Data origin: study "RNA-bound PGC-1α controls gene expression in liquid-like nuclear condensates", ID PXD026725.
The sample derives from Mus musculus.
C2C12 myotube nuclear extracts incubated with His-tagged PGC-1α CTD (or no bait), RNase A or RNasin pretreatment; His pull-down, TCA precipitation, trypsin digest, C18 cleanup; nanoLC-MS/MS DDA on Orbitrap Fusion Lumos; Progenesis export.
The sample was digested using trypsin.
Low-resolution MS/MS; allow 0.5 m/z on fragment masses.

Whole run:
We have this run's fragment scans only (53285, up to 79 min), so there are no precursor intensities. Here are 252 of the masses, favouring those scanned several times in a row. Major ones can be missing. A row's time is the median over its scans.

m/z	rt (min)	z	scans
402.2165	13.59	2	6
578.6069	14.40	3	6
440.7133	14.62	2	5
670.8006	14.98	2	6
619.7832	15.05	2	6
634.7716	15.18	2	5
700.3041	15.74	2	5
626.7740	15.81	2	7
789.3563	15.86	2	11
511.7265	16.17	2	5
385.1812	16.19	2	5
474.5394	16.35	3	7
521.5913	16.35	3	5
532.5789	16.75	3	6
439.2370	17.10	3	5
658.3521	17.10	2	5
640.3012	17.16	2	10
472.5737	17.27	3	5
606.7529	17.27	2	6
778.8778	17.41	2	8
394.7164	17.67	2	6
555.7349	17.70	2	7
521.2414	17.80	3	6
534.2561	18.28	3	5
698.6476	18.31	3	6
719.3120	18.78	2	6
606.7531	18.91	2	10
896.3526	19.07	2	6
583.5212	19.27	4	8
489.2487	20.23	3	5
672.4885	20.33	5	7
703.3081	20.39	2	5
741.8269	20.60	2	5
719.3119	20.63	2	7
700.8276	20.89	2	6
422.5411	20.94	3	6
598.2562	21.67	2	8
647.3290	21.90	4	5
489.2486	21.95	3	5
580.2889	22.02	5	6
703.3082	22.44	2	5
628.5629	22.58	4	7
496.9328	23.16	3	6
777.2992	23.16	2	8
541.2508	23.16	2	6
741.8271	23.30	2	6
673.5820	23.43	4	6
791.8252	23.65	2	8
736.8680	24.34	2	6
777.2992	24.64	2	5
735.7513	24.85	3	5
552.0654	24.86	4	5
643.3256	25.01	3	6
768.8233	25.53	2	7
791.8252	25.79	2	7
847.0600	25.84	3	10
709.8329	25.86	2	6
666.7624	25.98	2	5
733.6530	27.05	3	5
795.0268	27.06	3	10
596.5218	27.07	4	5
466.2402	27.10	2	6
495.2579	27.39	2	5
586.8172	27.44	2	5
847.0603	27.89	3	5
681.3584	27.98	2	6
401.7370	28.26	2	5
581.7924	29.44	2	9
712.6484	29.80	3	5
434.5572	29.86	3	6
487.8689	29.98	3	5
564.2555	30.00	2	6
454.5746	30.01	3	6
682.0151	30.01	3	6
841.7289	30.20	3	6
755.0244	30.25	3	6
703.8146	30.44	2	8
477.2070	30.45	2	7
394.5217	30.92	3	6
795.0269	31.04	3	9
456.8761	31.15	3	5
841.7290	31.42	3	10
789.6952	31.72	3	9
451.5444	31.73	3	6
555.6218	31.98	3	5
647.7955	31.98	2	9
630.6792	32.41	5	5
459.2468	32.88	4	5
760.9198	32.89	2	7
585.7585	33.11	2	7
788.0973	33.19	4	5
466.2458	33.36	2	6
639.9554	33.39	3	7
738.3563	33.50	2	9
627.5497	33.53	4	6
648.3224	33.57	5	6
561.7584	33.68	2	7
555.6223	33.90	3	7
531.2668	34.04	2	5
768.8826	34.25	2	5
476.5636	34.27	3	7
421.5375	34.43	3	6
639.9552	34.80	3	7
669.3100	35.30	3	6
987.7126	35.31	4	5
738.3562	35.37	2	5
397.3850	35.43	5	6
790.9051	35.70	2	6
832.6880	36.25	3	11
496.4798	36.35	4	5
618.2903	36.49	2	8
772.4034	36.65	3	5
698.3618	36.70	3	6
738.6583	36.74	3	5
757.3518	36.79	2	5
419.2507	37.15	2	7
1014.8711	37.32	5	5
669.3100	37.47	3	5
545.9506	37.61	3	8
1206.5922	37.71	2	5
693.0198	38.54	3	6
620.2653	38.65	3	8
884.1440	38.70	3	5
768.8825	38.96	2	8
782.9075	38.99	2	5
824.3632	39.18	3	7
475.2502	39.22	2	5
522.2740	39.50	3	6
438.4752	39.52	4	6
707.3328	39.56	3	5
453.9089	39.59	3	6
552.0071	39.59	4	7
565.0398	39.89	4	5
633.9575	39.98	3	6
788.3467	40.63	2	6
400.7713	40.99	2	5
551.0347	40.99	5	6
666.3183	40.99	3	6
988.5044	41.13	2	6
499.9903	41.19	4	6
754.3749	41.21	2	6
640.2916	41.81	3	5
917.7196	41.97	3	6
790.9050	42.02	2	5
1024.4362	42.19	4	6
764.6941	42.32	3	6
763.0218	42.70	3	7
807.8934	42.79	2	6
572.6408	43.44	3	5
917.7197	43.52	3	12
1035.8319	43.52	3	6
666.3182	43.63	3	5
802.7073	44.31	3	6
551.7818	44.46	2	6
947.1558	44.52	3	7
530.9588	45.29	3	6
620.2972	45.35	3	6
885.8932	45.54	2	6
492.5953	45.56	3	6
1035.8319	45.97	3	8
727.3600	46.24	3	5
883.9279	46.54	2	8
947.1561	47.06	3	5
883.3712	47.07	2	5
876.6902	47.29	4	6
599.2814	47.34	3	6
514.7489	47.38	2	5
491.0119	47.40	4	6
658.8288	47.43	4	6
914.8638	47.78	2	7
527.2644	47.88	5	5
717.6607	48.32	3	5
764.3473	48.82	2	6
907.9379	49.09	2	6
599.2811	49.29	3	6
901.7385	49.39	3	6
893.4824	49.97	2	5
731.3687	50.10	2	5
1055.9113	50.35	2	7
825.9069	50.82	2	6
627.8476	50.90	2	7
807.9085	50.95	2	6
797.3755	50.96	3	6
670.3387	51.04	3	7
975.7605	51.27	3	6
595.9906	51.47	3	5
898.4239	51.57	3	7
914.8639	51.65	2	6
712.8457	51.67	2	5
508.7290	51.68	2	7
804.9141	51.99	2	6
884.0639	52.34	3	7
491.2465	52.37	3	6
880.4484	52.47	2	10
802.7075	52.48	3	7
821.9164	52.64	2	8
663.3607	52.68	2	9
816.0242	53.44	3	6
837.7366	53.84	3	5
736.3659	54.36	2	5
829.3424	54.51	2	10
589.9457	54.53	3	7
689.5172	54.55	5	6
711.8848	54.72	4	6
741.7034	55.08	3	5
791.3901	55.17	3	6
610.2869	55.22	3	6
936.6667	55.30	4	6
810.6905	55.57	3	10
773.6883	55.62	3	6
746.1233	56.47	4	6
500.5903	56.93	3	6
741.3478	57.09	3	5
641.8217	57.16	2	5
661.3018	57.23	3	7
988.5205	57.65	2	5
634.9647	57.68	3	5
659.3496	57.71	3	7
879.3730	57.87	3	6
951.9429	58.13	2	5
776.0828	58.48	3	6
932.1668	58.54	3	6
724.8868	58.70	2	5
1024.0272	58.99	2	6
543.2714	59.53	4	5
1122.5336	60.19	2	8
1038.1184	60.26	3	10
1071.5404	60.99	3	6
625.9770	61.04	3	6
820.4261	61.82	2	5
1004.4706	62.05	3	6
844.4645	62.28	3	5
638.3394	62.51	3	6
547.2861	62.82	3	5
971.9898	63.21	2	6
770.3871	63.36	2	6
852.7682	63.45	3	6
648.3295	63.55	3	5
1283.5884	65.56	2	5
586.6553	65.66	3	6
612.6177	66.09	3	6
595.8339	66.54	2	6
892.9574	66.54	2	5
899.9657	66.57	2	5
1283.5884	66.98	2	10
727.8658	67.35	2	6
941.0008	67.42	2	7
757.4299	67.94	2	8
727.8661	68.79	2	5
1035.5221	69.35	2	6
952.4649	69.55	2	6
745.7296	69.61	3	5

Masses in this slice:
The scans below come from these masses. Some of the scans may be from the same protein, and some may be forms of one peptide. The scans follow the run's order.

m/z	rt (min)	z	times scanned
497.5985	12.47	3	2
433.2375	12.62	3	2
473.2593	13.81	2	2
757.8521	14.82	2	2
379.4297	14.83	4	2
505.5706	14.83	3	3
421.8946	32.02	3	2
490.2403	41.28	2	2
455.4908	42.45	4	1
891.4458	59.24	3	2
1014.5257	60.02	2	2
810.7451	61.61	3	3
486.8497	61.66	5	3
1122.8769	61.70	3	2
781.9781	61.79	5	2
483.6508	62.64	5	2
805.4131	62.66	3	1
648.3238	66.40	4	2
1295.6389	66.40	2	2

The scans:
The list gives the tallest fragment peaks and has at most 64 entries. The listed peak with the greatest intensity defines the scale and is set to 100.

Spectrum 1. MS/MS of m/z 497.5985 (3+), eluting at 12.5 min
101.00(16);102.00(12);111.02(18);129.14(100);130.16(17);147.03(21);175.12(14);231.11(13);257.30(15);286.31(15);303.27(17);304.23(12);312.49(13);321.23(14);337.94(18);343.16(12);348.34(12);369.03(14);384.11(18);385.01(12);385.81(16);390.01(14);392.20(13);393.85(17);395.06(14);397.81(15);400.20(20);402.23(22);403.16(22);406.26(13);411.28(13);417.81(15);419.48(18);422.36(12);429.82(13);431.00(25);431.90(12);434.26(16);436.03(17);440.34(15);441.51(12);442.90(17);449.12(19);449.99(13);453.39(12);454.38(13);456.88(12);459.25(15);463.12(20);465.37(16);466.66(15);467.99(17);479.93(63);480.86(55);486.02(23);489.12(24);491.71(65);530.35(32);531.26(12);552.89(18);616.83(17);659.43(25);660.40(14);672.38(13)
Assignment: unknown

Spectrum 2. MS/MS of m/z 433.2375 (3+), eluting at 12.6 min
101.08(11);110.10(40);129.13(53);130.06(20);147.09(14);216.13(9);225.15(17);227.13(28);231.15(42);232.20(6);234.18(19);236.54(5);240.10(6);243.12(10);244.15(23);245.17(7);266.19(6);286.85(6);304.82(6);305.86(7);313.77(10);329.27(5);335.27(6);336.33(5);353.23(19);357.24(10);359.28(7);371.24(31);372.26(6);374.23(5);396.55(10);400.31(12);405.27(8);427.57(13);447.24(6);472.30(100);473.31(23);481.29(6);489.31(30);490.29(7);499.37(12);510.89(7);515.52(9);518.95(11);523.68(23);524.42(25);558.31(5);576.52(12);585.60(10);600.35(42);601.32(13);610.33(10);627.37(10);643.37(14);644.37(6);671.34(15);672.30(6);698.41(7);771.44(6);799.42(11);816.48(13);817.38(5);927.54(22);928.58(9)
Assignment: SRIDQAQKHSK, confident
Protein: Troponin T, fast skeletal muscle (Tnnt3, Q9QZ47)
Fragment annotation:
101.08(11) (none);110.10(40) (imm(H));129.13(53) (y1-H2O+);130.06(20) (none);147.09(14) (y1+);216.13(9) (a2+ or y2-H2O+);225.15(17) (none);227.13(28) (b2-NH3+);231.15(42) (none);232.20(6) (none);234.18(19) (y2+);236.54(5) (none);240.10(6) (none);243.12(10) (none);244.15(23) (b2+);245.17(7) (none);266.19(6) (none);286.85(6) (none);304.82(6) (none);305.86(7) (none);313.77(10) (none);329.27(5) (a3+);335.27(6) (none);336.33(5) (none);353.23(19) (y3-H2O+);357.24(10) (b3+);359.28(7) (none);371.24(31) (y3+);372.26(6) (y3+ iso1);374.23(5) (none);396.55(10) (none);400.31(12) (b7++);405.27(8) (none);427.57(13) (prec-H2O+++);447.24(6) (none);472.30(100) (b4+);473.31(23) (b4+ iso1);481.29(6) (y4-H2O+);489.31(30) (none);490.29(7) (none);499.37(12) (y4+);510.89(7) (none);515.52(9) (none);518.95(11) (y9-H2O++);523.68(23) (none);524.42(25) (none);558.31(5) (none);576.52(12) (b10++);585.60(10) (none);600.35(42) (b5+);601.32(13) (b5+ iso1);610.33(10) (y5-NH3+);627.37(10) (y5+);643.37(14) (none);644.37(6) (none);671.34(15) (b6+);672.30(6) (b6+ iso1);698.41(7) (y6+);771.44(6) (none);799.42(11) (b7+);816.48(13) (none);817.38(5) (none);927.54(22) (b8+);928.58(9) (b8+ iso1)

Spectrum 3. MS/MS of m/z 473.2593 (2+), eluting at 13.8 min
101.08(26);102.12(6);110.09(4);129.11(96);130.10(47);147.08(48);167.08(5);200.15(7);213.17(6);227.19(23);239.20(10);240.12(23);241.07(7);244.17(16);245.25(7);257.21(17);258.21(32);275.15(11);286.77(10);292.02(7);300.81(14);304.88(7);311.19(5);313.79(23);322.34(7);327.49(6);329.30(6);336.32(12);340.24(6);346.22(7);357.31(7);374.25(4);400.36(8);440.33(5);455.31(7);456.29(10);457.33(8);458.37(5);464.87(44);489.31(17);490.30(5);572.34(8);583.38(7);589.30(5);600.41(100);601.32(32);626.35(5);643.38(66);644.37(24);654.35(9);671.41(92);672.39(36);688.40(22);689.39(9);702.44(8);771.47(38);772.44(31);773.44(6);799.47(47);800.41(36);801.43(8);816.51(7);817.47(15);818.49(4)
Against scan 2, this peptide measures about 352.19 Da lighter. Recurring here: scan 2's b2+, b3+, b5+, b6+, b7+, b7++ and y1+. Moved by the same mass: that scan's y5+ to 275.15 (y2+ here), y6+ to 346.22 (y3+ here).
Assignment: SRIDQAQK, probable
Protein: Troponin T, fast skeletal muscle (Tnnt3, Q9QZ47)
Fragment annotation:
101.08(26) (none);102.12(6) (none);110.09(4) (none);129.11(96) (y1-H2O+);130.10(47) (none);147.08(48) (y1+);167.08(5) (none);200.15(7) (none);213.17(6) (none);227.19(23) (b2-NH3+);239.20(10) (none);240.12(23) (none);241.07(7) (none);244.17(16) (b2+);245.25(7) (none);257.21(17) (y2-H2O+);258.21(32) (y2-NH3+);275.15(11) (y2+);286.77(10) (none);292.02(7) (none);300.81(14) (b5++);304.88(7) (none);311.19(5) (none);313.79(23) (none);322.34(7) (none);327.49(6) (none);329.30(6) (none);336.32(12) (b6++);340.24(6) (b3-NH3+);346.22(7) (y3+);357.31(7) (b3+);374.25(4) (none);400.36(8) (b7++);440.33(5) (none);455.31(7) (b4-NH3+);456.29(10) (y4-H2O+);457.33(8) (none);458.37(5) (none);464.87(44) (none);489.31(17) (none);490.30(5) (none);572.34(8) (y5-NH3+ or a5+);583.38(7) (b5-NH3+);589.30(5) (y5+);600.41(100) (b5+);601.32(32) (b5+ iso1);626.35(5) (none);643.38(66) (none);644.37(24) (none);654.35(9) (b6-NH3+);671.41(92) (b6+);672.39(36) (b6+ iso1);688.40(22) (none);689.39(9) (none);702.44(8) (y6+);771.47(38) (none);772.44(31) (none);773.44(6) (none);799.47(47) (b7+);800.41(36) (none);801.43(8) (none);816.51(7) (none);817.47(15) (none);818.49(4) (none)

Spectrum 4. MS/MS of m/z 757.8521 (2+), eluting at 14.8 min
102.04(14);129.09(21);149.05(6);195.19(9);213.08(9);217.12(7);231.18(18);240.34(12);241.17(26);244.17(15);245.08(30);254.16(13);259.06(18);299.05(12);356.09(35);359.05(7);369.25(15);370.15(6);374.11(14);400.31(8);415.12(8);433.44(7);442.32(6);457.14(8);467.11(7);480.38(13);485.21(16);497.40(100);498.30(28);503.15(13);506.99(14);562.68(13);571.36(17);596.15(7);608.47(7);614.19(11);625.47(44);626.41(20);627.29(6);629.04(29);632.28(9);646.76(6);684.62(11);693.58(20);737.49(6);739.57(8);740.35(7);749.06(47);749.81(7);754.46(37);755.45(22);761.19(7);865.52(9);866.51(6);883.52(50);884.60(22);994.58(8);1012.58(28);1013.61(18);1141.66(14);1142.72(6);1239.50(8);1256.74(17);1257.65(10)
Assignment: EEDEEEEKPRPK, confident
Protein: Troponin T, fast skeletal muscle (Tnnt3, Q9QZ47)
Fragment annotation:
102.04(14) (a1+);129.09(21) (y1-H2O+);149.05(6) (none);195.19(9) (none);213.08(9) (none);217.12(7) (none);231.18(18) (a2+);240.34(12) (none);241.17(26) (b2-H2O+);244.17(15) (y2+);245.08(30) (none);254.16(13) (none);259.06(18) (b2+);299.05(12) (none);356.09(35) (b3-H2O+);359.05(7) (none);369.25(15) (none);370.15(6) (none);374.11(14) (b3+);400.31(8) (y3+);415.12(8) (none);433.44(7) (y7-H2O++);442.32(6) (y7++);457.14(8) (none);467.11(7) (none);480.38(13) (y4-NH3+);485.21(16) (b4-H2O+);497.40(100) (y4+);498.30(28) (y4+ iso1);503.15(13) (b4+);506.99(14) (y8++);562.68(13) (none);571.36(17) (y9++);596.15(7) (none);608.47(7) (y5-NH3+);614.19(11) (b5-H2O+);625.47(44) (y5+);626.41(20) (y5+ iso1);627.29(6) (none);629.04(29) (y10++);632.28(9) (b5+);646.76(6) (none);684.62(11) (none);693.58(20) (y11++);737.49(6) (y6-NH3+);739.57(8) (none);740.35(7) (none);749.06(47) (prec-H2O++);749.81(7) (none);754.46(37) (y6+);755.45(22) (y6+ iso1);761.19(7) (b6+);865.52(9) (y7-H2O+);866.51(6) (none);883.52(50) (y7+);884.60(22) (y7+ iso1);994.58(8) (y8-H2O+);1012.58(28) (y8+);1013.61(18) (y8+ iso1);1141.66(14) (y9+);1142.72(6) (y9+ iso1);1239.50(8) (none);1256.74(17) (y10+);1257.65(10) (y10+ iso1)

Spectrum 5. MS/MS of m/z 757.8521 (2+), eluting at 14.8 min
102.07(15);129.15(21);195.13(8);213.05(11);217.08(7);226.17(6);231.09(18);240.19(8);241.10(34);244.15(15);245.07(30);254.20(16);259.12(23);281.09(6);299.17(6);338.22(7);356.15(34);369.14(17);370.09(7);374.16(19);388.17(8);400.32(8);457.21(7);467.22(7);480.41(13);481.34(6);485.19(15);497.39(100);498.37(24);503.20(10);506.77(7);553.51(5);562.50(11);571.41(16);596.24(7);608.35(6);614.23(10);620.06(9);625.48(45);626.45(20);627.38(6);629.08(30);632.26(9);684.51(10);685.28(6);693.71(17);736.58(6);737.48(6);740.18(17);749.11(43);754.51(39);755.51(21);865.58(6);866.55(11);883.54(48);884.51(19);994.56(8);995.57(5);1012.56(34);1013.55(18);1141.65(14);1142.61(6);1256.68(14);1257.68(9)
The same precursor as scan 4 and at about the same time. Recurring here: that scan's y7+, y8+, y8++, y9+, y9++, y10+, y10++ and y11++.
Assignment: EEDEEEEKPRPK, confident
Protein: Troponin T, fast skeletal muscle (Tnnt3, Q9QZ47)
Fragment annotation:
102.07(15) (a1+);129.15(21) (y1-H2O+);195.13(8) (none);213.05(11) (none);217.08(7) (none);226.17(6) (y2-H2O+);231.09(18) (a2+);240.19(8) (none);241.10(34) (b2-H2O+);244.15(15) (y2+);245.07(30) (none);254.20(16) (none);259.12(23) (b2+);281.09(6) (none);299.17(6) (none);338.22(7) (none);356.15(34) (b3-H2O+);369.14(17) (none);370.09(7) (none);374.16(19) (b3+);388.17(8) (none);400.32(8) (y3+);457.21(7) (none);467.22(7) (none);480.41(13) (y4-NH3+);481.34(6) (y4-NH3+ iso1);485.19(15) (b4-H2O+);497.39(100) (y4+);498.37(24) (y4+ iso1);503.20(10) (b4+);506.77(7) (y8++);553.51(5) (none);562.50(11) (y9-H2O++);571.41(16) (y9++);596.24(7) (none);608.35(6) (y5-NH3+);614.23(10) (b5-H2O+);620.06(9) (y10-H2O++);625.48(45) (y5+);626.45(20) (y5+ iso1);627.38(6) (none);629.08(30) (y10++);632.26(9) (b5+);684.51(10) (y11-H2O++);685.28(6) (none);693.71(17) (y11++);736.58(6) (y6-H2O+);737.48(6) (y6-NH3+);740.18(17) (none);749.11(43) (prec-H2O++);754.51(39) (y6+);755.51(21) (y6+ iso1);865.58(6) (y7-H2O+);866.55(11) (y7-NH3+);883.54(48) (y7+);884.51(19) (y7+ iso1);994.56(8) (y8-H2O+);995.57(5) (none);1012.56(34) (y8+);1013.55(18) (y8+ iso1);1141.65(14) (y9+);1142.61(6) (y9+ iso1);1256.68(14) (y10+);1257.68(9) (y10+ iso1)

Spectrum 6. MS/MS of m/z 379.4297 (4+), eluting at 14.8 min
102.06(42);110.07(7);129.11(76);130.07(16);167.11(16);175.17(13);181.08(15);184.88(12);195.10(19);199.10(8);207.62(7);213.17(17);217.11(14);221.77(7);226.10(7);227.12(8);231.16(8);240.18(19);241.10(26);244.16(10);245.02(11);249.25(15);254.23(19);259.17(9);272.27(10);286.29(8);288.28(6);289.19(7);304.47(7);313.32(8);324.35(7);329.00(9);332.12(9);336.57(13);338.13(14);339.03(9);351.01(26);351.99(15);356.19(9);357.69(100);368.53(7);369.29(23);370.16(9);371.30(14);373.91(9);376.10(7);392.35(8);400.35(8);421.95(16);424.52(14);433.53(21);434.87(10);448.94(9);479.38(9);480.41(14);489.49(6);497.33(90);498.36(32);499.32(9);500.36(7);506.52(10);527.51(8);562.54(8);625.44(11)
Same neutral mass as scan 4, at another charge and at about the same time. Recurring here: that scan's b2+, y2+, y3+, y4+ and y5+.
Assignment: EEDEEEEKPRPK, confident
Protein: Troponin T, fast skeletal muscle (Tnnt3, Q9QZ47)
Fragment annotation:
102.06(42) (a1+);110.07(7) (none);129.11(76) (y1-H2O+);130.07(16) (none);167.11(16) (none);175.17(13) (none);181.08(15) (none);184.88(12) (none);195.10(19) (none);199.10(8) (none);207.62(7) (none);213.17(17) (none);217.11(14) (none);221.77(7) (none);226.10(7) (y2-H2O+);227.12(8) (none);231.16(8) (a2+);240.18(19) (none);241.10(26) (b2-H2O+);244.16(10) (y2+);245.02(11) (none);249.25(15) (none);254.23(19) (none);259.17(9) (b2+);272.27(10) (none);286.29(8) (none);288.28(6) (none);289.19(7) (none);304.47(7) (none);313.32(8) (y5++);324.35(7) (none);329.00(9) (none);332.12(9) (none);336.57(13) (none);338.13(14) (none);339.03(9) (none);351.01(26) (none);351.99(15) (none);356.19(9) (none);357.69(100) (none);368.53(7) (none);369.29(23) (none);370.16(9) (none);371.30(14) (none);373.91(9) (none);376.10(7) (none);392.35(8) (none);400.35(8) (y3+);421.95(16) (none);424.52(14) (none);433.53(21) (none);434.87(10) (none);448.94(9) (none);479.38(9) (none);480.41(14) (none);489.49(6) (none);497.33(90) (y4+);498.36(32) (y4+ iso1);499.32(9) (none);500.36(7) (none);506.52(10) (none);527.51(8) (none);562.54(8) (none);625.44(11) (y5+)

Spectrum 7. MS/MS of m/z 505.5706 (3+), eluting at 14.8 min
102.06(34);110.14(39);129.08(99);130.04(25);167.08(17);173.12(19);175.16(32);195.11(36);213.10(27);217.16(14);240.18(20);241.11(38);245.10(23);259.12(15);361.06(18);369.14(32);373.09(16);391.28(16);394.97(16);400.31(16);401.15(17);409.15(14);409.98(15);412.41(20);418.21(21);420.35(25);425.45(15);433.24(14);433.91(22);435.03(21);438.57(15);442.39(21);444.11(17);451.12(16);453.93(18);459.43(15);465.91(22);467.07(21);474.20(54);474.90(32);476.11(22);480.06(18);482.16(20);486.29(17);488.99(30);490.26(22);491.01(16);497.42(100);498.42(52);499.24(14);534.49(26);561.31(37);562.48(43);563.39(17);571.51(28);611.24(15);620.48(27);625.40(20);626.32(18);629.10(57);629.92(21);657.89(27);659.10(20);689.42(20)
The same neutral mass as scan 6, at another charge and at about the same time. Recurring here: scan 6's b2+, y3+, y4+ and y5+.
Assignment: EEDEEEEKPRPK, probable
Protein: Troponin T, fast skeletal muscle (Tnnt3, Q9QZ47)
Fragment annotation:
102.06(34) (a1+);110.14(39) (none);129.08(99) (y1-H2O+);130.04(25) (none);167.08(17) (none);173.12(19) (none);175.16(32) (none);195.11(36) (none);213.10(27) (none);217.16(14) (none);240.18(20) (none);241.11(38) (b2-H2O+);245.10(23) (none);259.12(15) (b2+);361.06(18) (none);369.14(32) (none);373.09(16) (none);391.28(16) (none);394.97(16) (none);400.31(16) (y3+);401.15(17) (none);409.15(14) (none);409.98(15) (none);412.41(20) (none);418.21(21) (none);420.35(25) (none);425.45(15) (none);433.24(14) (none);433.91(22) (none);435.03(21) (none);438.57(15) (none);442.39(21) (y7++);444.11(17) (none);451.12(16) (none);453.93(18) (none);459.43(15) (none);465.91(22) (none);467.07(21) (none);474.20(54) (none);474.90(32) (none);476.11(22) (none);480.06(18) (none);482.16(20) (none);486.29(17) (none);488.99(30) (none);490.26(22) (none);491.01(16) (none);497.42(100) (y4+);498.42(52) (none);499.24(14) (none);534.49(26) (none);561.31(37) (none);562.48(43) (none);563.39(17) (none);571.51(28) (y9++);611.24(15) (none);620.48(27) (none);625.40(20) (y5+);626.32(18) (none);629.10(57) (y10++);629.92(21) (none);657.89(27) (none);659.10(20) (none);689.42(20) (none)

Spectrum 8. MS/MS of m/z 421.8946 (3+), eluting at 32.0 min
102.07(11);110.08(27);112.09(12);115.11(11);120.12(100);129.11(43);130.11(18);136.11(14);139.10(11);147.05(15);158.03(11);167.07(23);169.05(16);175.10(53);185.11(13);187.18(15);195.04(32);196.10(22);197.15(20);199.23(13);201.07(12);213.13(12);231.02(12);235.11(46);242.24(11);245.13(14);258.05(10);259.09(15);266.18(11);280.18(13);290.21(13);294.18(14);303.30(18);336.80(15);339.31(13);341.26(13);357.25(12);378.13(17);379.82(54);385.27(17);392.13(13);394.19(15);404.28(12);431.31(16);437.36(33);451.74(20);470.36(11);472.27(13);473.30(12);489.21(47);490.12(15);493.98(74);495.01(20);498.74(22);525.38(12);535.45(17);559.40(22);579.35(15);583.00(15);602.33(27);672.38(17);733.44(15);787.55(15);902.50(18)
Assignment: VDFDDIQKKR, confident
Protein: Troponin T, fast skeletal muscle (Tnnt3, Q9QZ47)
Fragment annotation:
102.07(11) (none);110.08(27) (none);112.09(12) (none);115.11(11) (none);120.12(100) (imm(F));129.11(43) (none);130.11(18) (none);136.11(14) (none);139.10(11) (none);147.05(15) (none);158.03(11) (none);167.07(23) (none);169.05(16) (none);175.10(53) (y1+);185.11(13) (none);187.18(15) (none);195.04(32) (none);196.10(22) (none);197.15(20) (none);199.23(13) (none);201.07(12) (none);213.13(12) (none);231.02(12) (none);235.11(46) (none);242.24(11) (none);245.13(14) (none);258.05(10) (none);259.09(15) (none);266.18(11) (none);280.18(13) (y4++);290.21(13) (none);294.18(14) (none);303.30(18) (y2+);336.80(15) (y5++);339.31(13) (none);341.26(13) (none);357.25(12) (none);378.13(17) (none);379.82(54) (none);385.27(17) (none);392.13(13) (none);394.19(15) (y6++);404.28(12) (none);431.31(16) (y3+);437.36(33) (none);451.74(20) (y7++);470.36(11) (none);472.27(13) (b8-H2O++);473.30(12) (none);489.21(47) (none);490.12(15) (none);493.98(74) (none);495.01(20) (none);498.74(22) (none);525.38(12) (y8++);535.45(17) (none);559.40(22) (y4+);579.35(15) (none);583.00(15) (y9++);602.33(27) (none);672.38(17) (y5+);733.44(15) (none);787.55(15) (y6+);902.50(18) (y7+)

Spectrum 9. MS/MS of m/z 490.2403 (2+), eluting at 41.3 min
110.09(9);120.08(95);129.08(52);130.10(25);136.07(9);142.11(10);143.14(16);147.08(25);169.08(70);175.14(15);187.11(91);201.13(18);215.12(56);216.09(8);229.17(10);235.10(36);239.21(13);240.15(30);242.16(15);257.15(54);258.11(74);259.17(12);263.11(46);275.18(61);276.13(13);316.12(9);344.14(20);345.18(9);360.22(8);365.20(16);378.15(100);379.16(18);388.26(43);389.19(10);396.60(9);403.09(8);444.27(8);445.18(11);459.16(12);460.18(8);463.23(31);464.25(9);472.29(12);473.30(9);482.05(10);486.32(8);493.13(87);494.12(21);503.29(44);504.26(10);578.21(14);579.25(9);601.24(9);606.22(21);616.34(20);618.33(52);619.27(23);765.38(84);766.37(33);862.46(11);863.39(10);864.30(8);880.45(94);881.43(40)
Compared with scan 8, this peptide measures about 284.20 Da lighter. Shifted by that mass: scan 8's y3+ to 147.08 (y1+ here), y4+ to 275.18 (y2+ here), y5+ to 388.26 (y3+ here), y6+ to 503.29 (y4+ here), y7+ to 618.33 (y5+ here).
Assignment: VDFDDIQK, confident
Protein: Troponin T, fast skeletal muscle (Tnnt3, Q9QZ47)
Fragment annotation:
110.09(9) (none);120.08(95) (imm(F));129.08(52) (y1-H2O+);130.10(25) (none);136.07(9) (none);142.11(10) (none);143.14(16) (none);147.08(25) (y1+);169.08(70) (none);175.14(15) (none);187.11(91) (a2+);201.13(18) (none);215.12(56) (b2+);216.09(8) (none);229.17(10) (none);235.10(36) (none);239.21(13) (none);240.15(30) (none);242.16(15) (none);257.15(54) (y2-H2O+);258.11(74) (none);259.17(12) (none);263.11(46) (none);275.18(61) (y2+);276.13(13) (none);316.12(9) (none);344.14(20) (b3-H2O+);345.18(9) (none);360.22(8) (none);365.20(16) (none);378.15(100) (none);379.16(18) (none);388.26(43) (y3+);389.19(10) (y3+ iso1);396.60(9) (none);403.09(8) (none);444.27(8) (none);445.18(11) (none);459.16(12) (b4-H2O+);460.18(8) (none);463.23(31) (none);464.25(9) (none);472.29(12) (none);473.30(9) (none);482.05(10) (none);486.32(8) (none);493.13(87) (none);494.12(21) (none);503.29(44) (y4+);504.26(10) (y4+ iso1);578.21(14) (none);579.25(9) (none);601.24(9) (none);606.22(21) (none);616.34(20) (none);618.33(52) (y5+);619.27(23) (y5+ iso1);765.38(84) (y6+);766.37(33) (y6+ iso1);862.46(11) (none);863.39(10) (none);864.30(8) (none);880.45(94) (y7+);881.43(40) (y7+ iso1)

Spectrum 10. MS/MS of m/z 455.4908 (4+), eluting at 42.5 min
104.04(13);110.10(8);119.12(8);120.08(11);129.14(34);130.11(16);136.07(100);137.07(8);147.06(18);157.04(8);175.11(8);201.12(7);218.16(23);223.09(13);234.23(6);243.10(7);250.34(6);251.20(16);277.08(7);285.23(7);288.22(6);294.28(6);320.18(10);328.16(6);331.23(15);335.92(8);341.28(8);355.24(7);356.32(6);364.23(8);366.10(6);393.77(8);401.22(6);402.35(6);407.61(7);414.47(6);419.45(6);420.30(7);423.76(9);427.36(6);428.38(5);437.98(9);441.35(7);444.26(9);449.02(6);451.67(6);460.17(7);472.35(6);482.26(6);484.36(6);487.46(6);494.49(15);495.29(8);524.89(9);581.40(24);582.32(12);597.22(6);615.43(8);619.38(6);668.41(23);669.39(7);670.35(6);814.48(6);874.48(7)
Assignment: KKALSSMGANYSSYLAK, confident
Protein: Troponin T, fast skeletal muscle (Tnnt3, Q9QZ47)
Fragment annotation:
104.04(13) (imm(M));110.10(8) (none);119.12(8) (none);120.08(11) (none);129.14(34) (y1-H2O+ or b2++);130.11(16) (none);136.07(100) (imm(Y));137.07(8) (none);147.06(18) (y1+);157.04(8) (none);175.11(8) (none);201.12(7) (y2-NH3+);218.16(23) (y2+);223.09(13) (none);234.23(6) (none);243.10(7) (none);250.34(6) (none);251.20(16) (none);277.08(7) (none);285.23(7) (none);288.22(6) (none);294.28(6) (none);320.18(10) (none);328.16(6) (none);331.23(15) (y3+);335.92(8) (none);341.28(8) (none);355.24(7) (none);356.32(6) (none);364.23(8) (none);366.10(6) (none);393.77(8) (none);401.22(6) (none);402.35(6) (none);407.61(7) (none);414.47(6) (none);419.45(6) (none);420.30(7) (none);423.76(9) (none);427.36(6) (none);428.38(5) (none);437.98(9) (b9++);441.35(7) (b4+);444.26(9) (none);449.02(6) (none);451.67(6) (none);460.17(7) (none);472.35(6) (none);482.26(6) (none);484.36(6) (none);487.46(6) (none);494.49(15) (none);495.29(8) (none);524.89(9) (none);581.40(24) (y5+);582.32(12) (y5+ iso1);597.22(6) (none);615.43(8) (b6+);619.38(6) (none);668.41(23) (y6+);669.39(7) (y6+ iso1);670.35(6) (none);814.48(6) (none);874.48(7) (b9+)

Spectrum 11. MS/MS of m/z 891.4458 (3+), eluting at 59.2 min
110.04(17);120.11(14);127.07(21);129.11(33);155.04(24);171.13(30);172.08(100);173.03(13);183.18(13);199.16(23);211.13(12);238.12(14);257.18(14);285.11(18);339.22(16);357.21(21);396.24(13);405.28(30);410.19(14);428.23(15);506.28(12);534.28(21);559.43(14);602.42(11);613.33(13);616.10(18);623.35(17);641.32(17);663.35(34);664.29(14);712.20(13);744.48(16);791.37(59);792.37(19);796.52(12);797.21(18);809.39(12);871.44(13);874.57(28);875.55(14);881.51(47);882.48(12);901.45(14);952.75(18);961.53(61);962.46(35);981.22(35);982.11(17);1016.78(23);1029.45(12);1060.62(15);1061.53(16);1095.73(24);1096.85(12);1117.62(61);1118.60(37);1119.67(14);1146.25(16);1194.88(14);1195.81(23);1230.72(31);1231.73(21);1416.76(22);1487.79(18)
Assignment: GNLPTGTAGGVMEAGELGVAVKEETRE, confident
Protein: Transcription factor ETV6 (Etv6, P97360)
Fragment annotation:
110.04(17) (none);120.11(14) (none);127.07(21) (none);129.11(33) (none);155.04(24) (b2-NH3+);171.13(30) (none);172.08(100) (b2+);173.03(13) (none);183.18(13) (none);199.16(23) (none);211.13(12) (none);238.12(14) (none);257.18(14) (a3+);285.11(18) (b3+);339.22(16) (none);357.21(21) (none);396.24(13) (y6++);405.28(30) (y3+);410.19(14) (none);428.23(15) (none);506.28(12) (none);534.28(21) (y4+);559.43(14) (y10++);602.42(11) (none);613.33(13) (a7+);616.10(18) (y11++);623.35(17) (b7-H2O+);641.32(17) (b7+);663.35(34) (y5+);664.29(14) (y5+ iso1);712.20(13) (none);744.48(16) (y14++);791.37(59) (y6+);792.37(19) (y6+ iso1);796.52(12) (none);797.21(18) (none);809.39(12) (b10-NH3+ or y15++);871.44(13) (none);874.57(28) (y16++);875.55(14) (none);881.51(47) (none);882.48(12) (none);901.45(14) (none);952.75(18) (y18++);961.53(61) (y8+);962.46(35) (y8+ iso1);981.22(35) (y19++);982.11(17) (none);1016.78(23) (y20++);1029.45(12) (none);1060.62(15) (y9+);1061.53(16) (b23-NH3++ or b23-H2O++);1095.73(24) (y22++);1096.85(12) (none);1117.62(61) (y10+);1118.60(37) (y10+ iso1);1119.67(14) (none);1146.25(16) (y23++);1194.88(14) (y24++);1195.81(23) (none);1230.72(31) (y11+);1231.73(21) (y11+ iso1);1416.76(22) (y13+);1487.79(18) (y14+)

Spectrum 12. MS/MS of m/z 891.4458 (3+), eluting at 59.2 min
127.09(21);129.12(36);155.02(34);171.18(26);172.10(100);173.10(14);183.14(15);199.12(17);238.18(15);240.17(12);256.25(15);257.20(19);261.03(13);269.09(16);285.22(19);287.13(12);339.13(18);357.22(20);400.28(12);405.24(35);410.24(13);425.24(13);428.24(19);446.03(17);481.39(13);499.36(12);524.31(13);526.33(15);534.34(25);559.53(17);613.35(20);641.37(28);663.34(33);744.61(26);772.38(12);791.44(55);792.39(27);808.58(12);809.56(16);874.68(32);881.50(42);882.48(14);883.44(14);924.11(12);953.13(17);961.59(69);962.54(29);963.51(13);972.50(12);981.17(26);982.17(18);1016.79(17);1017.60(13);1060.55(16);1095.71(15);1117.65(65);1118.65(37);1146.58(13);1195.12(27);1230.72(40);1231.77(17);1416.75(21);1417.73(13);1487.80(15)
Same precursor as scan 11 and at about the same time. Shared peaks include scan 11's y11+, y13+, y14+, y14++, y16++, y19++, y20++ and y22++.
Assignment: GNLPTGTAGGVMEAGELGVAVKEETRE, confident
Protein: Transcription factor ETV6 (Etv6, P97360)
Fragment annotation:
127.09(21) (none);129.12(36) (none);155.02(34) (b2-NH3+);171.18(26) (none);172.10(100) (b2+);173.10(14) (none);183.14(15) (none);199.12(17) (none);238.18(15) (none);240.17(12) (none);256.25(15) (none);257.20(19) (a3+);261.03(13) (none);269.09(16) (none);285.22(19) (b3+);287.13(12) (y2-NH3+);339.13(18) (none);357.22(20) (none);400.28(12) (none);405.24(35) (y3+);410.24(13) (none);425.24(13) (none);428.24(19) (none);446.03(17) (y7++);481.39(13) (y8++);499.36(12) (none);524.31(13) (none);526.33(15) (none);534.34(25) (y4+);559.53(17) (y10++);613.35(20) (a7+);641.37(28) (b7+);663.34(33) (y5+);744.61(26) (y14++);772.38(12) (none);791.44(55) (y6+);792.39(27) (y6+ iso1);808.58(12) (none);809.56(16) (none);874.68(32) (y16++);881.50(42) (none);882.48(14) (none);883.44(14) (none);924.11(12) (y17++);953.13(17) (none);961.59(69) (y8+);962.54(29) (y8+ iso1);963.51(13) (none);972.50(12) (none);981.17(26) (y19++);982.17(18) (none);1016.79(17) (y20++);1017.60(13) (none);1060.55(16) (y9+);1095.71(15) (y22++);1117.65(65) (y10+);1118.65(37) (y10+ iso1);1146.58(13) (none);1195.12(27) (none);1230.72(40) (y11+);1231.77(17) (y11+ iso1);1416.75(21) (y13+);1417.73(13) (y13+ iso1);1487.80(15) (y14+)

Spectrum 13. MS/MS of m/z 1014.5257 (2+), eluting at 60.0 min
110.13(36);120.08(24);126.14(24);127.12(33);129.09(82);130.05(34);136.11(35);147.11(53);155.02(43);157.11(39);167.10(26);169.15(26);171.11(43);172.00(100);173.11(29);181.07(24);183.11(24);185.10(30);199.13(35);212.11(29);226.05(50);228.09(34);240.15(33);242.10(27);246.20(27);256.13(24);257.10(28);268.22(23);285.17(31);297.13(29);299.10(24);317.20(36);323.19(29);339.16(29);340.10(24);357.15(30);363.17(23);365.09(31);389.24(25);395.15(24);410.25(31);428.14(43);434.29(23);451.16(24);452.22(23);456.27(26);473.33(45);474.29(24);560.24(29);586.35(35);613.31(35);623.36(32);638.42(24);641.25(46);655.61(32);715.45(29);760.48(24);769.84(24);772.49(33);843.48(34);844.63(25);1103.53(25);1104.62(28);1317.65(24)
Relative to scan 11, the neutral mass is about 644.28 Da lighter. Shared peaks include scan 11's b2+, b3+ and b7+. Moved by the same mass: scan 11's y6+ to 147.11 (y1+ here), y8+ to 317.20 (y3+ here), y10+ to 473.33 (y5+ here), y11+ to 586.35 (y6+ here), y13+ to 772.49 (y8+ here).
Assignment: GNLPTGTAGGVMEAGELGVAVK, confident
Protein: Transcription factor ETV6 (Etv6, P97360)
Fragment annotation:
110.13(36) (none);120.08(24) (none);126.14(24) (none);127.12(33) (none);129.09(82) (y1-H2O+);130.05(34) (none);136.11(35) (none);147.11(53) (y1+);155.02(43) (b2-NH3+);157.11(39) (none);167.10(26) (none);169.15(26) (none);171.11(43) (none);172.00(100) (b2+);173.11(29) (none);181.07(24) (none);183.11(24) (none);185.10(30) (none);199.13(35) (none);212.11(29) (none);226.05(50) (none);228.09(34) (y2-H2O+);240.15(33) (none);242.10(27) (none);246.20(27) (y2+);256.13(24) (none);257.10(28) (a3+);268.22(23) (b3-NH3+);285.17(31) (b3+);297.13(29) (none);299.10(24) (none);317.20(36) (y3+);323.19(29) (none);339.16(29) (none);340.10(24) (none);357.15(30) (none);363.17(23) (none);365.09(31) (b4-NH3+);389.24(25) (none);395.15(24) (none);410.25(31) (none);428.14(43) (none);434.29(23) (none);451.16(24) (none);452.22(23) (none);456.27(26) (y5-NH3+);473.33(45) (y5+);474.29(24) (none);560.24(29) (none);586.35(35) (y6+);613.31(35) (a7+);623.36(32) (b7-H2O+);638.42(24) (none);641.25(46) (b7+);655.61(32) (none);715.45(29) (y7+);760.48(24) (none);769.84(24) (none);772.49(33) (y8+);843.48(34) (y9+);844.63(25) (none);1103.53(25) (y11+);1104.62(28) (none);1317.65(24) (none)

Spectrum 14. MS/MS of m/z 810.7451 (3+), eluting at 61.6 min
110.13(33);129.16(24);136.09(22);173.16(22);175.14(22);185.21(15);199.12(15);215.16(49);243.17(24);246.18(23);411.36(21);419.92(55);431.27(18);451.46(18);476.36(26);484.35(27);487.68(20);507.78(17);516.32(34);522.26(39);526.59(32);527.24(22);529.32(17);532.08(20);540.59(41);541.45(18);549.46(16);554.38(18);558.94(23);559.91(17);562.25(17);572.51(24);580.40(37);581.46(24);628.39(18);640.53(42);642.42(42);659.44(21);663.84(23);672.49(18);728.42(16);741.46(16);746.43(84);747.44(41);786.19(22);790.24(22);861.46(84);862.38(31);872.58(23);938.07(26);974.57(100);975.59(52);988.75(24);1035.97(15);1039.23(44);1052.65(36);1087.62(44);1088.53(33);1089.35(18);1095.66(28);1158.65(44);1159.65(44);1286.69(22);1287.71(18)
Assignment: RQNKDLM(ox)ELQALIDSHFEAR, confident
Protein: Troponin T, fast skeletal muscle (Tnnt3, Q9QZ47)
Fragment annotation:
110.13(33) (imm(H));129.16(24) (a1+);136.09(22) (none);173.16(22) (none);175.14(22) (y1+);185.21(15) (none);199.12(15) (none);215.16(49) (none);243.17(24) (none);246.18(23) (y2+);411.36(21) (none);419.92(55) (none);431.27(18) (y7++);451.46(18) (none);476.36(26) (none);484.35(27) (none);487.68(20) (none);507.78(17) (none);516.32(34) (b8++);522.26(39) (y4+);526.59(32) (none);527.24(22) (b4+);529.32(17) (none);532.08(20) (none);540.59(41) (none);541.45(18) (none);549.46(16) (none);554.38(18) (none);558.94(23) (none);559.91(17) (none);562.25(17) (none);572.51(24) (none);580.40(37) (none);581.46(24) (none);628.39(18) (none);640.53(42) (none);642.42(42) (b5+);659.44(21) (y5+);663.84(23) (none);672.49(18) (b11++);728.42(16) (y6-H2O+);741.46(16) (none);746.43(84) (y6+);747.44(41) (y6+ iso1);786.19(22) (none);790.24(22) (none);861.46(84) (y7+);862.38(31) (y7+ iso1);872.58(23) (none);938.07(26) (none);974.57(100) (y8+);975.59(52) (y8+ iso1);988.75(24) (none);1035.97(15) (none);1039.23(44) (none);1052.65(36) (none);1087.62(44) (y9+);1088.53(33) (y9+ iso1);1089.35(18) (none);1095.66(28) (none);1158.65(44) (y10+);1159.65(44) (none);1286.69(22) (y11+);1287.71(18) (y11+ iso1)

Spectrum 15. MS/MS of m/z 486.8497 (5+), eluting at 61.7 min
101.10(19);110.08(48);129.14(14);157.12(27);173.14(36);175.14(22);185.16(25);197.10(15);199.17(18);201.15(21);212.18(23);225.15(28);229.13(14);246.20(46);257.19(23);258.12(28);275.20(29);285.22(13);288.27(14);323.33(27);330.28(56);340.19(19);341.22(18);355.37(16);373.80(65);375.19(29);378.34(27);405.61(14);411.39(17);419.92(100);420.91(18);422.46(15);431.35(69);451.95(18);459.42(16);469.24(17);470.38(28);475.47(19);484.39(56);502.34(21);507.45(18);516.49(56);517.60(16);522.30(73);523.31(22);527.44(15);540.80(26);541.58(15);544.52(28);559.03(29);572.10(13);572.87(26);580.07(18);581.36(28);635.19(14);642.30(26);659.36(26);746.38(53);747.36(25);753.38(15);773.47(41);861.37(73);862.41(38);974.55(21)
The same neutral mass as scan 14, at another charge and at about the same time. Recurring here: that scan's y1+, y2+, y4+, y5+, y6+, y7+, y7++ and y8+.
Assignment: RQNKDLM(ox)ELQALIDSHFEAR, confident
Protein: Troponin T, fast skeletal muscle (Tnnt3, Q9QZ47)
Fragment annotation:
101.10(19) (none);110.08(48) (imm(H));129.14(14) (a1+);157.12(27) (y1-H2O+);173.14(36) (none);175.14(22) (y1+);185.16(25) (none);197.10(15) (none);199.17(18) (none);201.15(21) (none);212.18(23) (none);225.15(28) (none);229.13(14) (y2-NH3+);246.20(46) (y2+);257.19(23) (a2+);258.12(28) (none);275.20(29) (none);285.22(13) (b2+);288.27(14) (none);323.33(27) (none);330.28(56) (y5++);340.19(19) (none);341.22(18) (none);355.37(16) (none);373.80(65) (y6++);375.19(29) (y3+);378.34(27) (b6++);405.61(14) (none);411.39(17) (none);419.92(100) (none);420.91(18) (none);422.46(15) (none);431.35(69) (y7++);451.95(18) (b7++);459.42(16) (none);469.24(17) (none);470.38(28) (none);475.47(19) (none);484.39(56) (none);502.34(21) (none);507.45(18) (none);516.49(56) (b8++);517.60(16) (none);522.30(73) (y4+);523.31(22) (y4+ iso1);527.44(15) (b4+);540.80(26) (none);541.58(15) (none);544.52(28) (y9++);559.03(29) (none);572.10(13) (none);572.87(26) (b9++);580.07(18) (y10++);581.36(28) (none);635.19(14) (none);642.30(26) (b5+ or y5-NH3+);659.36(26) (y5+);746.38(53) (y6+);747.36(25) (y6+ iso1);753.38(15) (none);773.47(41) (none);861.37(73) (y7+);862.41(38) (y7+ iso1);974.55(21) (y8+)

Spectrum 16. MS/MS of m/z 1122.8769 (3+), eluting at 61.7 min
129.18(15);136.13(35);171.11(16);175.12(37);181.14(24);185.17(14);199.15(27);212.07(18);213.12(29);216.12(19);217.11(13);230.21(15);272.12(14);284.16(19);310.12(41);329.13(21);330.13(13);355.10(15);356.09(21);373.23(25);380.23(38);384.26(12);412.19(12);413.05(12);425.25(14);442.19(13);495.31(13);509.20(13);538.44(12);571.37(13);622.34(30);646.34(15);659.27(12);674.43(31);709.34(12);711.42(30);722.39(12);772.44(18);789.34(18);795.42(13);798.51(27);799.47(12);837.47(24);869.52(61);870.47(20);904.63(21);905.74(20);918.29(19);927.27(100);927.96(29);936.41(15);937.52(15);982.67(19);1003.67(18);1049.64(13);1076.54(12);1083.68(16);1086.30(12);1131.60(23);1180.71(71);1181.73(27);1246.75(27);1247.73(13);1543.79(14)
Assignment: LEHLESQVLDEQTYQEDEPTIASPVGWPR, confident
Protein: Transcription factor ETV6 (Etv6, P97360)
Fragment annotation:
129.18(15) (none);136.13(35) (imm(Y));171.11(16) (none);175.12(37) (y1+);181.14(24) (none);185.17(14) (none);199.15(27) (none);212.07(18) (none);213.12(29) (none);216.12(19) (none);217.11(13) (none);230.21(15) (none);272.12(14) (y2+);284.16(19) (none);310.12(41) (none);329.13(21) (none);330.13(13) (none);355.10(15) (none);356.09(21) (none);373.23(25) (none);380.23(38) (b3+);384.26(12) (none);412.19(12) (none);413.05(12) (none);425.25(14) (none);442.19(13) (none);495.31(13) (none);509.20(13) (none);538.44(12) (none);571.37(13) (none);622.34(30) (b5+);646.34(15) (none);659.27(12) (none);674.43(31) (none);709.34(12) (b6+);711.42(30) (y6+);722.39(12) (none);772.44(18) (none);789.34(18) (none);795.42(13) (none);798.51(27) (y7+);799.47(12) (y7+ iso1);837.47(24) (b7+);869.52(61) (y8+);870.47(20) (y8+ iso1);904.63(21) (none);905.74(20) (none);918.29(19) (none);927.27(100) (none);927.96(29) (none);936.41(15) (b8+);937.52(15) (none);982.67(19) (y9+);1003.67(18) (none);1049.64(13) (b9+);1076.54(12) (none);1083.68(16) (y10+);1086.30(12) (none);1131.60(23) (none);1180.71(71) (y11+);1181.73(27) (y11+ iso1);1246.75(27) (none);1247.73(13) (none);1543.79(14) (none)

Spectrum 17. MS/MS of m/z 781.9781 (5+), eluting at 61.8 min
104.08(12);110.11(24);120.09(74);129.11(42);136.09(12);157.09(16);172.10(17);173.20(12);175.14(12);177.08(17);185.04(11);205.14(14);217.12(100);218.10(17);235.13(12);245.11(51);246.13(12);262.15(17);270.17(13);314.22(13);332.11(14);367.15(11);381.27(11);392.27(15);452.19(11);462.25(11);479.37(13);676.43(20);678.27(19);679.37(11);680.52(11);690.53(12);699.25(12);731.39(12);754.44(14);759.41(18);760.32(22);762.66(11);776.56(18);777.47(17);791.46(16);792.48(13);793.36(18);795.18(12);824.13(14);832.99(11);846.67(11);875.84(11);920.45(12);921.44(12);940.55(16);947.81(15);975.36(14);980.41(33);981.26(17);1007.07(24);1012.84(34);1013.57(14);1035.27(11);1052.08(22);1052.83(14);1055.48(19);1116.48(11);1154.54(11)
Assignment: MLFSPFFPPGDSIHTKPEVLLHQNHDEDNC(cam)VQR at M+1, confident
Protein: Transcription factor ETV6 (Etv6, P97360)
Fragment annotation:
104.08(12) (imm(M));110.11(24) (imm(H));120.09(74) (imm(F));129.11(42) (none);136.09(12) (none);157.09(16) (none);172.10(17) (none);173.20(12) (none);175.14(12) (y1+);177.08(17) (none);185.04(11) (none);205.14(14) (none);217.12(100) (a2+);218.10(17) (none);235.13(12) (none);245.11(51) (b2+);246.13(12) (none);262.15(17) (none);270.17(13) (none);314.22(13) (none);332.11(14) (none);367.15(11) (none);381.27(11) (none);392.27(15) (b3+);452.19(11) (none);462.25(11) (none);479.37(13) (b4+);676.43(20) (y5+);678.27(19) (none);679.37(11) (none);680.52(11) (none);690.53(12) (none);699.25(12) (none);731.39(12) (none);754.44(14) (none);759.41(18) (none);760.32(22) (none);762.66(11) (none);776.56(18) (y12++);777.47(17) (none);791.46(16) (y6+);792.48(13) (none);793.36(18) (none);795.18(12) (none);824.13(14) (none);832.99(11) (y13++);846.67(11) (none);875.84(11) (none);920.45(12) (y7+);921.44(12) (none);940.55(16) (none);947.81(15) (none);975.36(14) (none);980.41(33) (y25+++);981.26(17) (none);1007.07(24) (none);1012.84(34) (y26+++);1013.57(14) (none);1035.27(11) (none);1052.08(22) (y17++);1052.83(14) (none);1055.48(19) (none);1116.48(11) (y18++);1154.54(11) (y9-H2O+)

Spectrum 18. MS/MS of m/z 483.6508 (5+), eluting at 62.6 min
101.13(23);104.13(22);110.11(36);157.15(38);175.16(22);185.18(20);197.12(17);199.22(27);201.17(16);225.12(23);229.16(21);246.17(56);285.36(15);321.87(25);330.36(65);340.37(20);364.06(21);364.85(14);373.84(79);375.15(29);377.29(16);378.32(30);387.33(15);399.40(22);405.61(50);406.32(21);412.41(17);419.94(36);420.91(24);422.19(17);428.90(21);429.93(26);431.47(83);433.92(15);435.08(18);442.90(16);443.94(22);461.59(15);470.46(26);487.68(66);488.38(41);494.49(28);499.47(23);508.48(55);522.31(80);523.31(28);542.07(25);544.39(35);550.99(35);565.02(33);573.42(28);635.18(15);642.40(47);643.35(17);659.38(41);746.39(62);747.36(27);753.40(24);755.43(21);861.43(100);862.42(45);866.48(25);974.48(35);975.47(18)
Against scan 15, this peptide measures about 15.99 Da lighter. Shared peaks include scan 15's y5+, y5++, y6+, y6++, y7+, y7++, y8+ and y9++. Moved by the same mass, divided by the ion's charge: scan 15's b7++ to 443.94, b8++ to 508.48, b9++ to 565.02.
Assignment: RQNKDLMELQALIDSHFEAR, confident
Protein: Troponin T, fast skeletal muscle (Tnnt3, Q9QZ47)
Fragment annotation:
101.13(23) (none);104.13(22) (imm(M));110.11(36) (imm(H));157.15(38) (y1-H2O+);175.16(22) (y1+);185.18(20) (none);197.12(17) (none);199.22(27) (none);201.17(16) (none);225.12(23) (none);229.16(21) (y2-NH3+);246.17(56) (y2+);285.36(15) (none);321.87(25) (b5++);330.36(65) (y5++);340.37(20) (none);364.06(21) (none);364.85(14) (none);373.84(79) (y6++);375.15(29) (y3+);377.29(16) (none);378.32(30) (b6++);387.33(15) (none);399.40(22) (none);405.61(50) (none);406.32(21) (none);412.41(17) (none);419.94(36) (b10+++);420.91(24) (none);422.19(17) (none);428.90(21) (none);429.93(26) (y11+++);431.47(83) (y7++);433.92(15) (none);435.08(18) (none);442.90(16) (none);443.94(22) (b7++);461.59(15) (none);470.46(26) (none);487.68(66) (none);488.38(41) (none);494.49(28) (none);499.47(23) (none);508.48(55) (b8++);522.31(80) (y4+);523.31(28) (y4+ iso1);542.07(25) (none);544.39(35) (y9++);550.99(35) (none);565.02(33) (b9++);573.42(28) (none);635.18(15) (none);642.40(47) (b5+);643.35(17) (b5+ iso1);659.38(41) (y5+);746.39(62) (y6+);747.36(27) (y6+ iso1);753.40(24) (none);755.43(21) (b6+);861.43(100) (y7+);862.42(45) (y7+ iso1);866.48(25) (none);974.48(35) (y8+);975.47(18) (y8+ iso1)

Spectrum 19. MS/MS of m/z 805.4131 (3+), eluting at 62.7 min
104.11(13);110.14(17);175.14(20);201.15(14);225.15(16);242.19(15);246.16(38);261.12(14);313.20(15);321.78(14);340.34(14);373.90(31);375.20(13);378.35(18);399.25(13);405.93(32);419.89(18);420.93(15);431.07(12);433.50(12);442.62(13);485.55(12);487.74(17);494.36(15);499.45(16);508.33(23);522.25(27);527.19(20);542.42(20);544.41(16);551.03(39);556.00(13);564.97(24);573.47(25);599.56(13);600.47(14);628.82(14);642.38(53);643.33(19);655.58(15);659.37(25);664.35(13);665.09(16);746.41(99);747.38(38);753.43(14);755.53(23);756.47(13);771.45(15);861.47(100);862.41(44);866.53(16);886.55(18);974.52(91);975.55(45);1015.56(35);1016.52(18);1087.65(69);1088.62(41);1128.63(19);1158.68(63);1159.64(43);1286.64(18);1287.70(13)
The same neutral mass as scan 18, at another charge and at about the same time. The peaks in common include scan 18's y3+, y4+, y5+, y6+, y6++, y7+, y8+ and y9++.
Assignment: RQNKDLMELQALIDSHFEAR, confident
Protein: Troponin T, fast skeletal muscle (Tnnt3, Q9QZ47)
Fragment annotation:
104.11(13) (imm(M));110.14(17) (imm(H));175.14(20) (y1+);201.15(14) (none);225.15(16) (none);242.19(15) (none);246.16(38) (y2+);261.12(14) (none);313.20(15) (none);321.78(14) (b5++);340.34(14) (none);373.90(31) (y6++);375.20(13) (y3+);378.35(18) (b6++);399.25(13) (b3+);405.93(32) (none);419.89(18) (b10+++);420.93(15) (none);431.07(12) (none);433.50(12) (none);442.62(13) (none);485.55(12) (none);487.74(17) (y8++);494.36(15) (none);499.45(16) (none);508.33(23) (b8++);522.25(27) (y4+);527.19(20) (none);542.42(20) (none);544.41(16) (y9++);551.03(39) (none);556.00(13) (none);564.97(24) (b9++);573.47(25) (none);599.56(13) (none);600.47(14) (none);628.82(14) (b10++);642.38(53) (b5+);643.33(19) (b5+ iso1);655.58(15) (b11-H2O++);659.37(25) (y5+);664.35(13) (b11++);665.09(16) (none);746.41(99) (y6+);747.38(38) (y6+ iso1);753.43(14) (y19+++);755.53(23) (b6+);756.47(13) (b6+ iso1);771.45(15) (none);861.47(100) (y7+);862.41(44) (y7+ iso1);866.53(16) (none);886.55(18) (b7+);974.52(91) (y8+);975.55(45) (y8+ iso1);1015.56(35) (b8+);1016.52(18) (b8+ iso1);1087.65(69) (y9+);1088.62(41) (y9+ iso1);1128.63(19) (b9+);1158.68(63) (y10+);1159.64(43) (y10+ iso1);1286.64(18) (y11+);1287.70(13) (y11+ iso1)

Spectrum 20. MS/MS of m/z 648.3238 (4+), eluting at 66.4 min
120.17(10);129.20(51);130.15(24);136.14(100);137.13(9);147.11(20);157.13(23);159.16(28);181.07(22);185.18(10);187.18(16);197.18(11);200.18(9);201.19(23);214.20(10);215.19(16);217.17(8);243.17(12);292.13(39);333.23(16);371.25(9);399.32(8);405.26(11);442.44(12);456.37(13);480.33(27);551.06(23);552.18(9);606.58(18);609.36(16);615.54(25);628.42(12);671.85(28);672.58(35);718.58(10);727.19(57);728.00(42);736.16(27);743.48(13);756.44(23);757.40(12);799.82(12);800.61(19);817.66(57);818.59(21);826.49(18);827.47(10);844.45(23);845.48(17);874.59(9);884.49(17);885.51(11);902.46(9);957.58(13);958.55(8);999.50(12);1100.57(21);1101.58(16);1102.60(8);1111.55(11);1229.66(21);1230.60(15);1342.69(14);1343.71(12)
Assignment: AKELWDTLYQLETDKFEFGEK, confident
Protein: Troponin T, fast skeletal muscle (Tnnt3, Q9QZ47)
Fragment annotation:
120.17(10) (imm(F));129.20(51) (y1-H2O+);130.15(24) (none);136.14(100) (imm(Y));137.13(9) (none);147.11(20) (y1+);157.13(23) (none);159.16(28) (imm(W));181.07(22) (none);185.18(10) (none);187.18(16) (none);197.18(11) (none);200.18(9) (b2+);201.19(23) (none);214.20(10) (none);215.19(16) (none);217.17(8) (none);243.17(12) (none);292.13(39) (none);333.23(16) (y3+);371.25(9) (none);399.32(8) (none);405.26(11) (none);442.44(12) (none);456.37(13) (none);480.33(27) (y4+);551.06(23) (y9++);552.18(9) (none);606.58(18) (none);609.36(16) (y5+);615.54(25) (y10++);628.42(12) (b5+);671.85(28) (y11++);672.58(35) (none);718.58(10) (none);727.19(57) (y12-H2O++);728.00(42) (none);736.16(27) (y12++);743.48(13) (b6+);756.44(23) (y6+);757.40(12) (y6+ iso1);799.82(12) (none);800.61(19) (none);817.66(57) (y13++);818.59(21) (none);826.49(18) (b7-H2O+);827.47(10) (none);844.45(23) (b7+);845.48(17) (none);874.59(9) (none);884.49(17) (y7+);885.51(11) (y7+ iso1);902.46(9) (none);957.58(13) (b8+);958.55(8) (b8+ iso1);999.50(12) (y8+);1100.57(21) (y9+);1101.58(16) (y9+ iso1);1102.60(8) (none);1111.55(11) (none);1229.66(21) (y10+);1230.60(15) (y10+ iso1);1342.69(14) (y11+);1343.71(12) (y11+ iso1)

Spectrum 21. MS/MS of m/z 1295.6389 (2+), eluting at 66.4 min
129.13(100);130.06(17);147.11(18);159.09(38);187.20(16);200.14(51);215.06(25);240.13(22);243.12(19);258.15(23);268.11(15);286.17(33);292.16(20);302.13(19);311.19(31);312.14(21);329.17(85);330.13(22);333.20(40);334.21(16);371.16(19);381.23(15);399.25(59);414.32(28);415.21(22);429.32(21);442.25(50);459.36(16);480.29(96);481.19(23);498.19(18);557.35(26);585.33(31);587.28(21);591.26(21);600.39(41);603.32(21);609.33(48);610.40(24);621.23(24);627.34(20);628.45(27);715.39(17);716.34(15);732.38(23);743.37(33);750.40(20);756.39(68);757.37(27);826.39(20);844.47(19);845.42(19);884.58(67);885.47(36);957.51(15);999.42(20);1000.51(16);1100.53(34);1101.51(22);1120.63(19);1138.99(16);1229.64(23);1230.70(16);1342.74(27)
The same neutral mass as scan 20, at another charge and at about the same time. Shared peaks include that scan's y4+, y5+, y6+, y7+, y8+, y9+, y10+ and y11+.
Assignment: AKELWDTLYQLETDKFEFGEK, confident
Protein: Troponin T, fast skeletal muscle (Tnnt3, Q9QZ47)
Fragment annotation:
129.13(100) (y1-H2O+);130.06(17) (none);147.11(18) (y1+);159.09(38) (imm(W));187.20(16) (none);200.14(51) (b2+);215.06(25) (none);240.13(22) (none);243.12(19) (none);258.15(23) (y2-H2O+);268.11(15) (none);286.17(33) (none);292.16(20) (none);302.13(19) (none);311.19(31) (b3-H2O+);312.14(21) (none);329.17(85) (b3+);330.13(22) (none);333.20(40) (y3+);334.21(16) (none);371.16(19) (none);381.23(15) (none);399.25(59) (none);414.32(28) (a4+);415.21(22) (none);429.32(21) (none);442.25(50) (b4+);459.36(16) (none);480.29(96) (y4+);481.19(23) (y4+ iso1);498.19(18) (none);557.35(26) (none);585.33(31) (none);587.28(21) (none);591.26(21) (y5-H2O+);600.39(41) (a5+);603.32(21) (none);609.33(48) (y5+);610.40(24) (none);621.23(24) (none);627.34(20) (none);628.45(27) (b5+);715.39(17) (a6+);716.34(15) (none);732.38(23) (none);743.37(33) (b6+);750.40(20) (none);756.39(68) (y6+);757.37(27) (y6+ iso1);826.39(20) (b7-H2O+);844.47(19) (b7+);845.42(19) (none);884.58(67) (y7+);885.47(36) (y7+ iso1);957.51(15) (b8+);999.42(20) (y8+);1000.51(16) (y8+ iso1);1100.53(34) (y9+);1101.51(22) (y9+ iso1);1120.63(19) (b9+);1138.99(16) (none);1229.64(23) (y10+);1230.70(16) (y10+ iso1);1342.74(27) (y11+)

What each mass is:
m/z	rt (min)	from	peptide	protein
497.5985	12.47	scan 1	unlabelled	-
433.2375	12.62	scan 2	SRIDQAQKHSK	Tnnt3
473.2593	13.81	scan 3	SRIDQAQK	Tnnt3
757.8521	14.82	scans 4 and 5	EEDEEEEKPRPK	Tnnt3
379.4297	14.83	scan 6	EEDEEEEKPRPK	Tnnt3
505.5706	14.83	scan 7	EEDEEEEKPRPK	Tnnt3
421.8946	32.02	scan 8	VDFDDIQKKR	Tnnt3
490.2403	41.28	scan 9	VDFDDIQK	Tnnt3
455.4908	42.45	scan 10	KKALSSMGANYSSYLAK	Tnnt3
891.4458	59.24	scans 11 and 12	GNLPTGTAGGVMEAGELGVAVKEETRE	Etv6
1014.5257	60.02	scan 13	GNLPTGTAGGVMEAGELGVAVK	Etv6
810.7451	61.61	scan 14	RQNKDLM(ox)ELQALIDSHFEAR	Tnnt3
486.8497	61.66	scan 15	RQNKDLM(ox)ELQALIDSHFEAR	Tnnt3
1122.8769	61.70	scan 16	LEHLESQVLDEQTYQEDEPTIASPVGWPR	Etv6
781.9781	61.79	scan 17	MLFSPFFPPGDSIHTKPEVLLHQNHDEDNC(cam)VQR at M+1	Etv6
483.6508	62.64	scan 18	RQNKDLMELQALIDSHFEAR	Tnnt3
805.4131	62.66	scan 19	RQNKDLMELQALIDSHFEAR	Tnnt3
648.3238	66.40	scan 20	AKELWDTLYQLETDKFEFGEK	Tnnt3
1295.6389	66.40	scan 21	AKELWDTLYQLETDKFEFGEK	Tnnt3

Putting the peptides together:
- Scans 2, 3, 4, 5, 6, 7, 8, 9, 10, 14, 15, 18, 19, 20 and 21: 8 peptides of Troponin T, fast skeletal muscle (Tnnt3, Q9QZ47). These scans cover residues 45-56, 68-96, 158-174, 214-234 and 247-257 of its 272 residues.
- Scans 11, 12, 13, 16 and 17: 4 peptides of Transcription factor ETV6 (Etv6, P97360). These scans cover residues 129-161 and 430-485 of its 485 residues.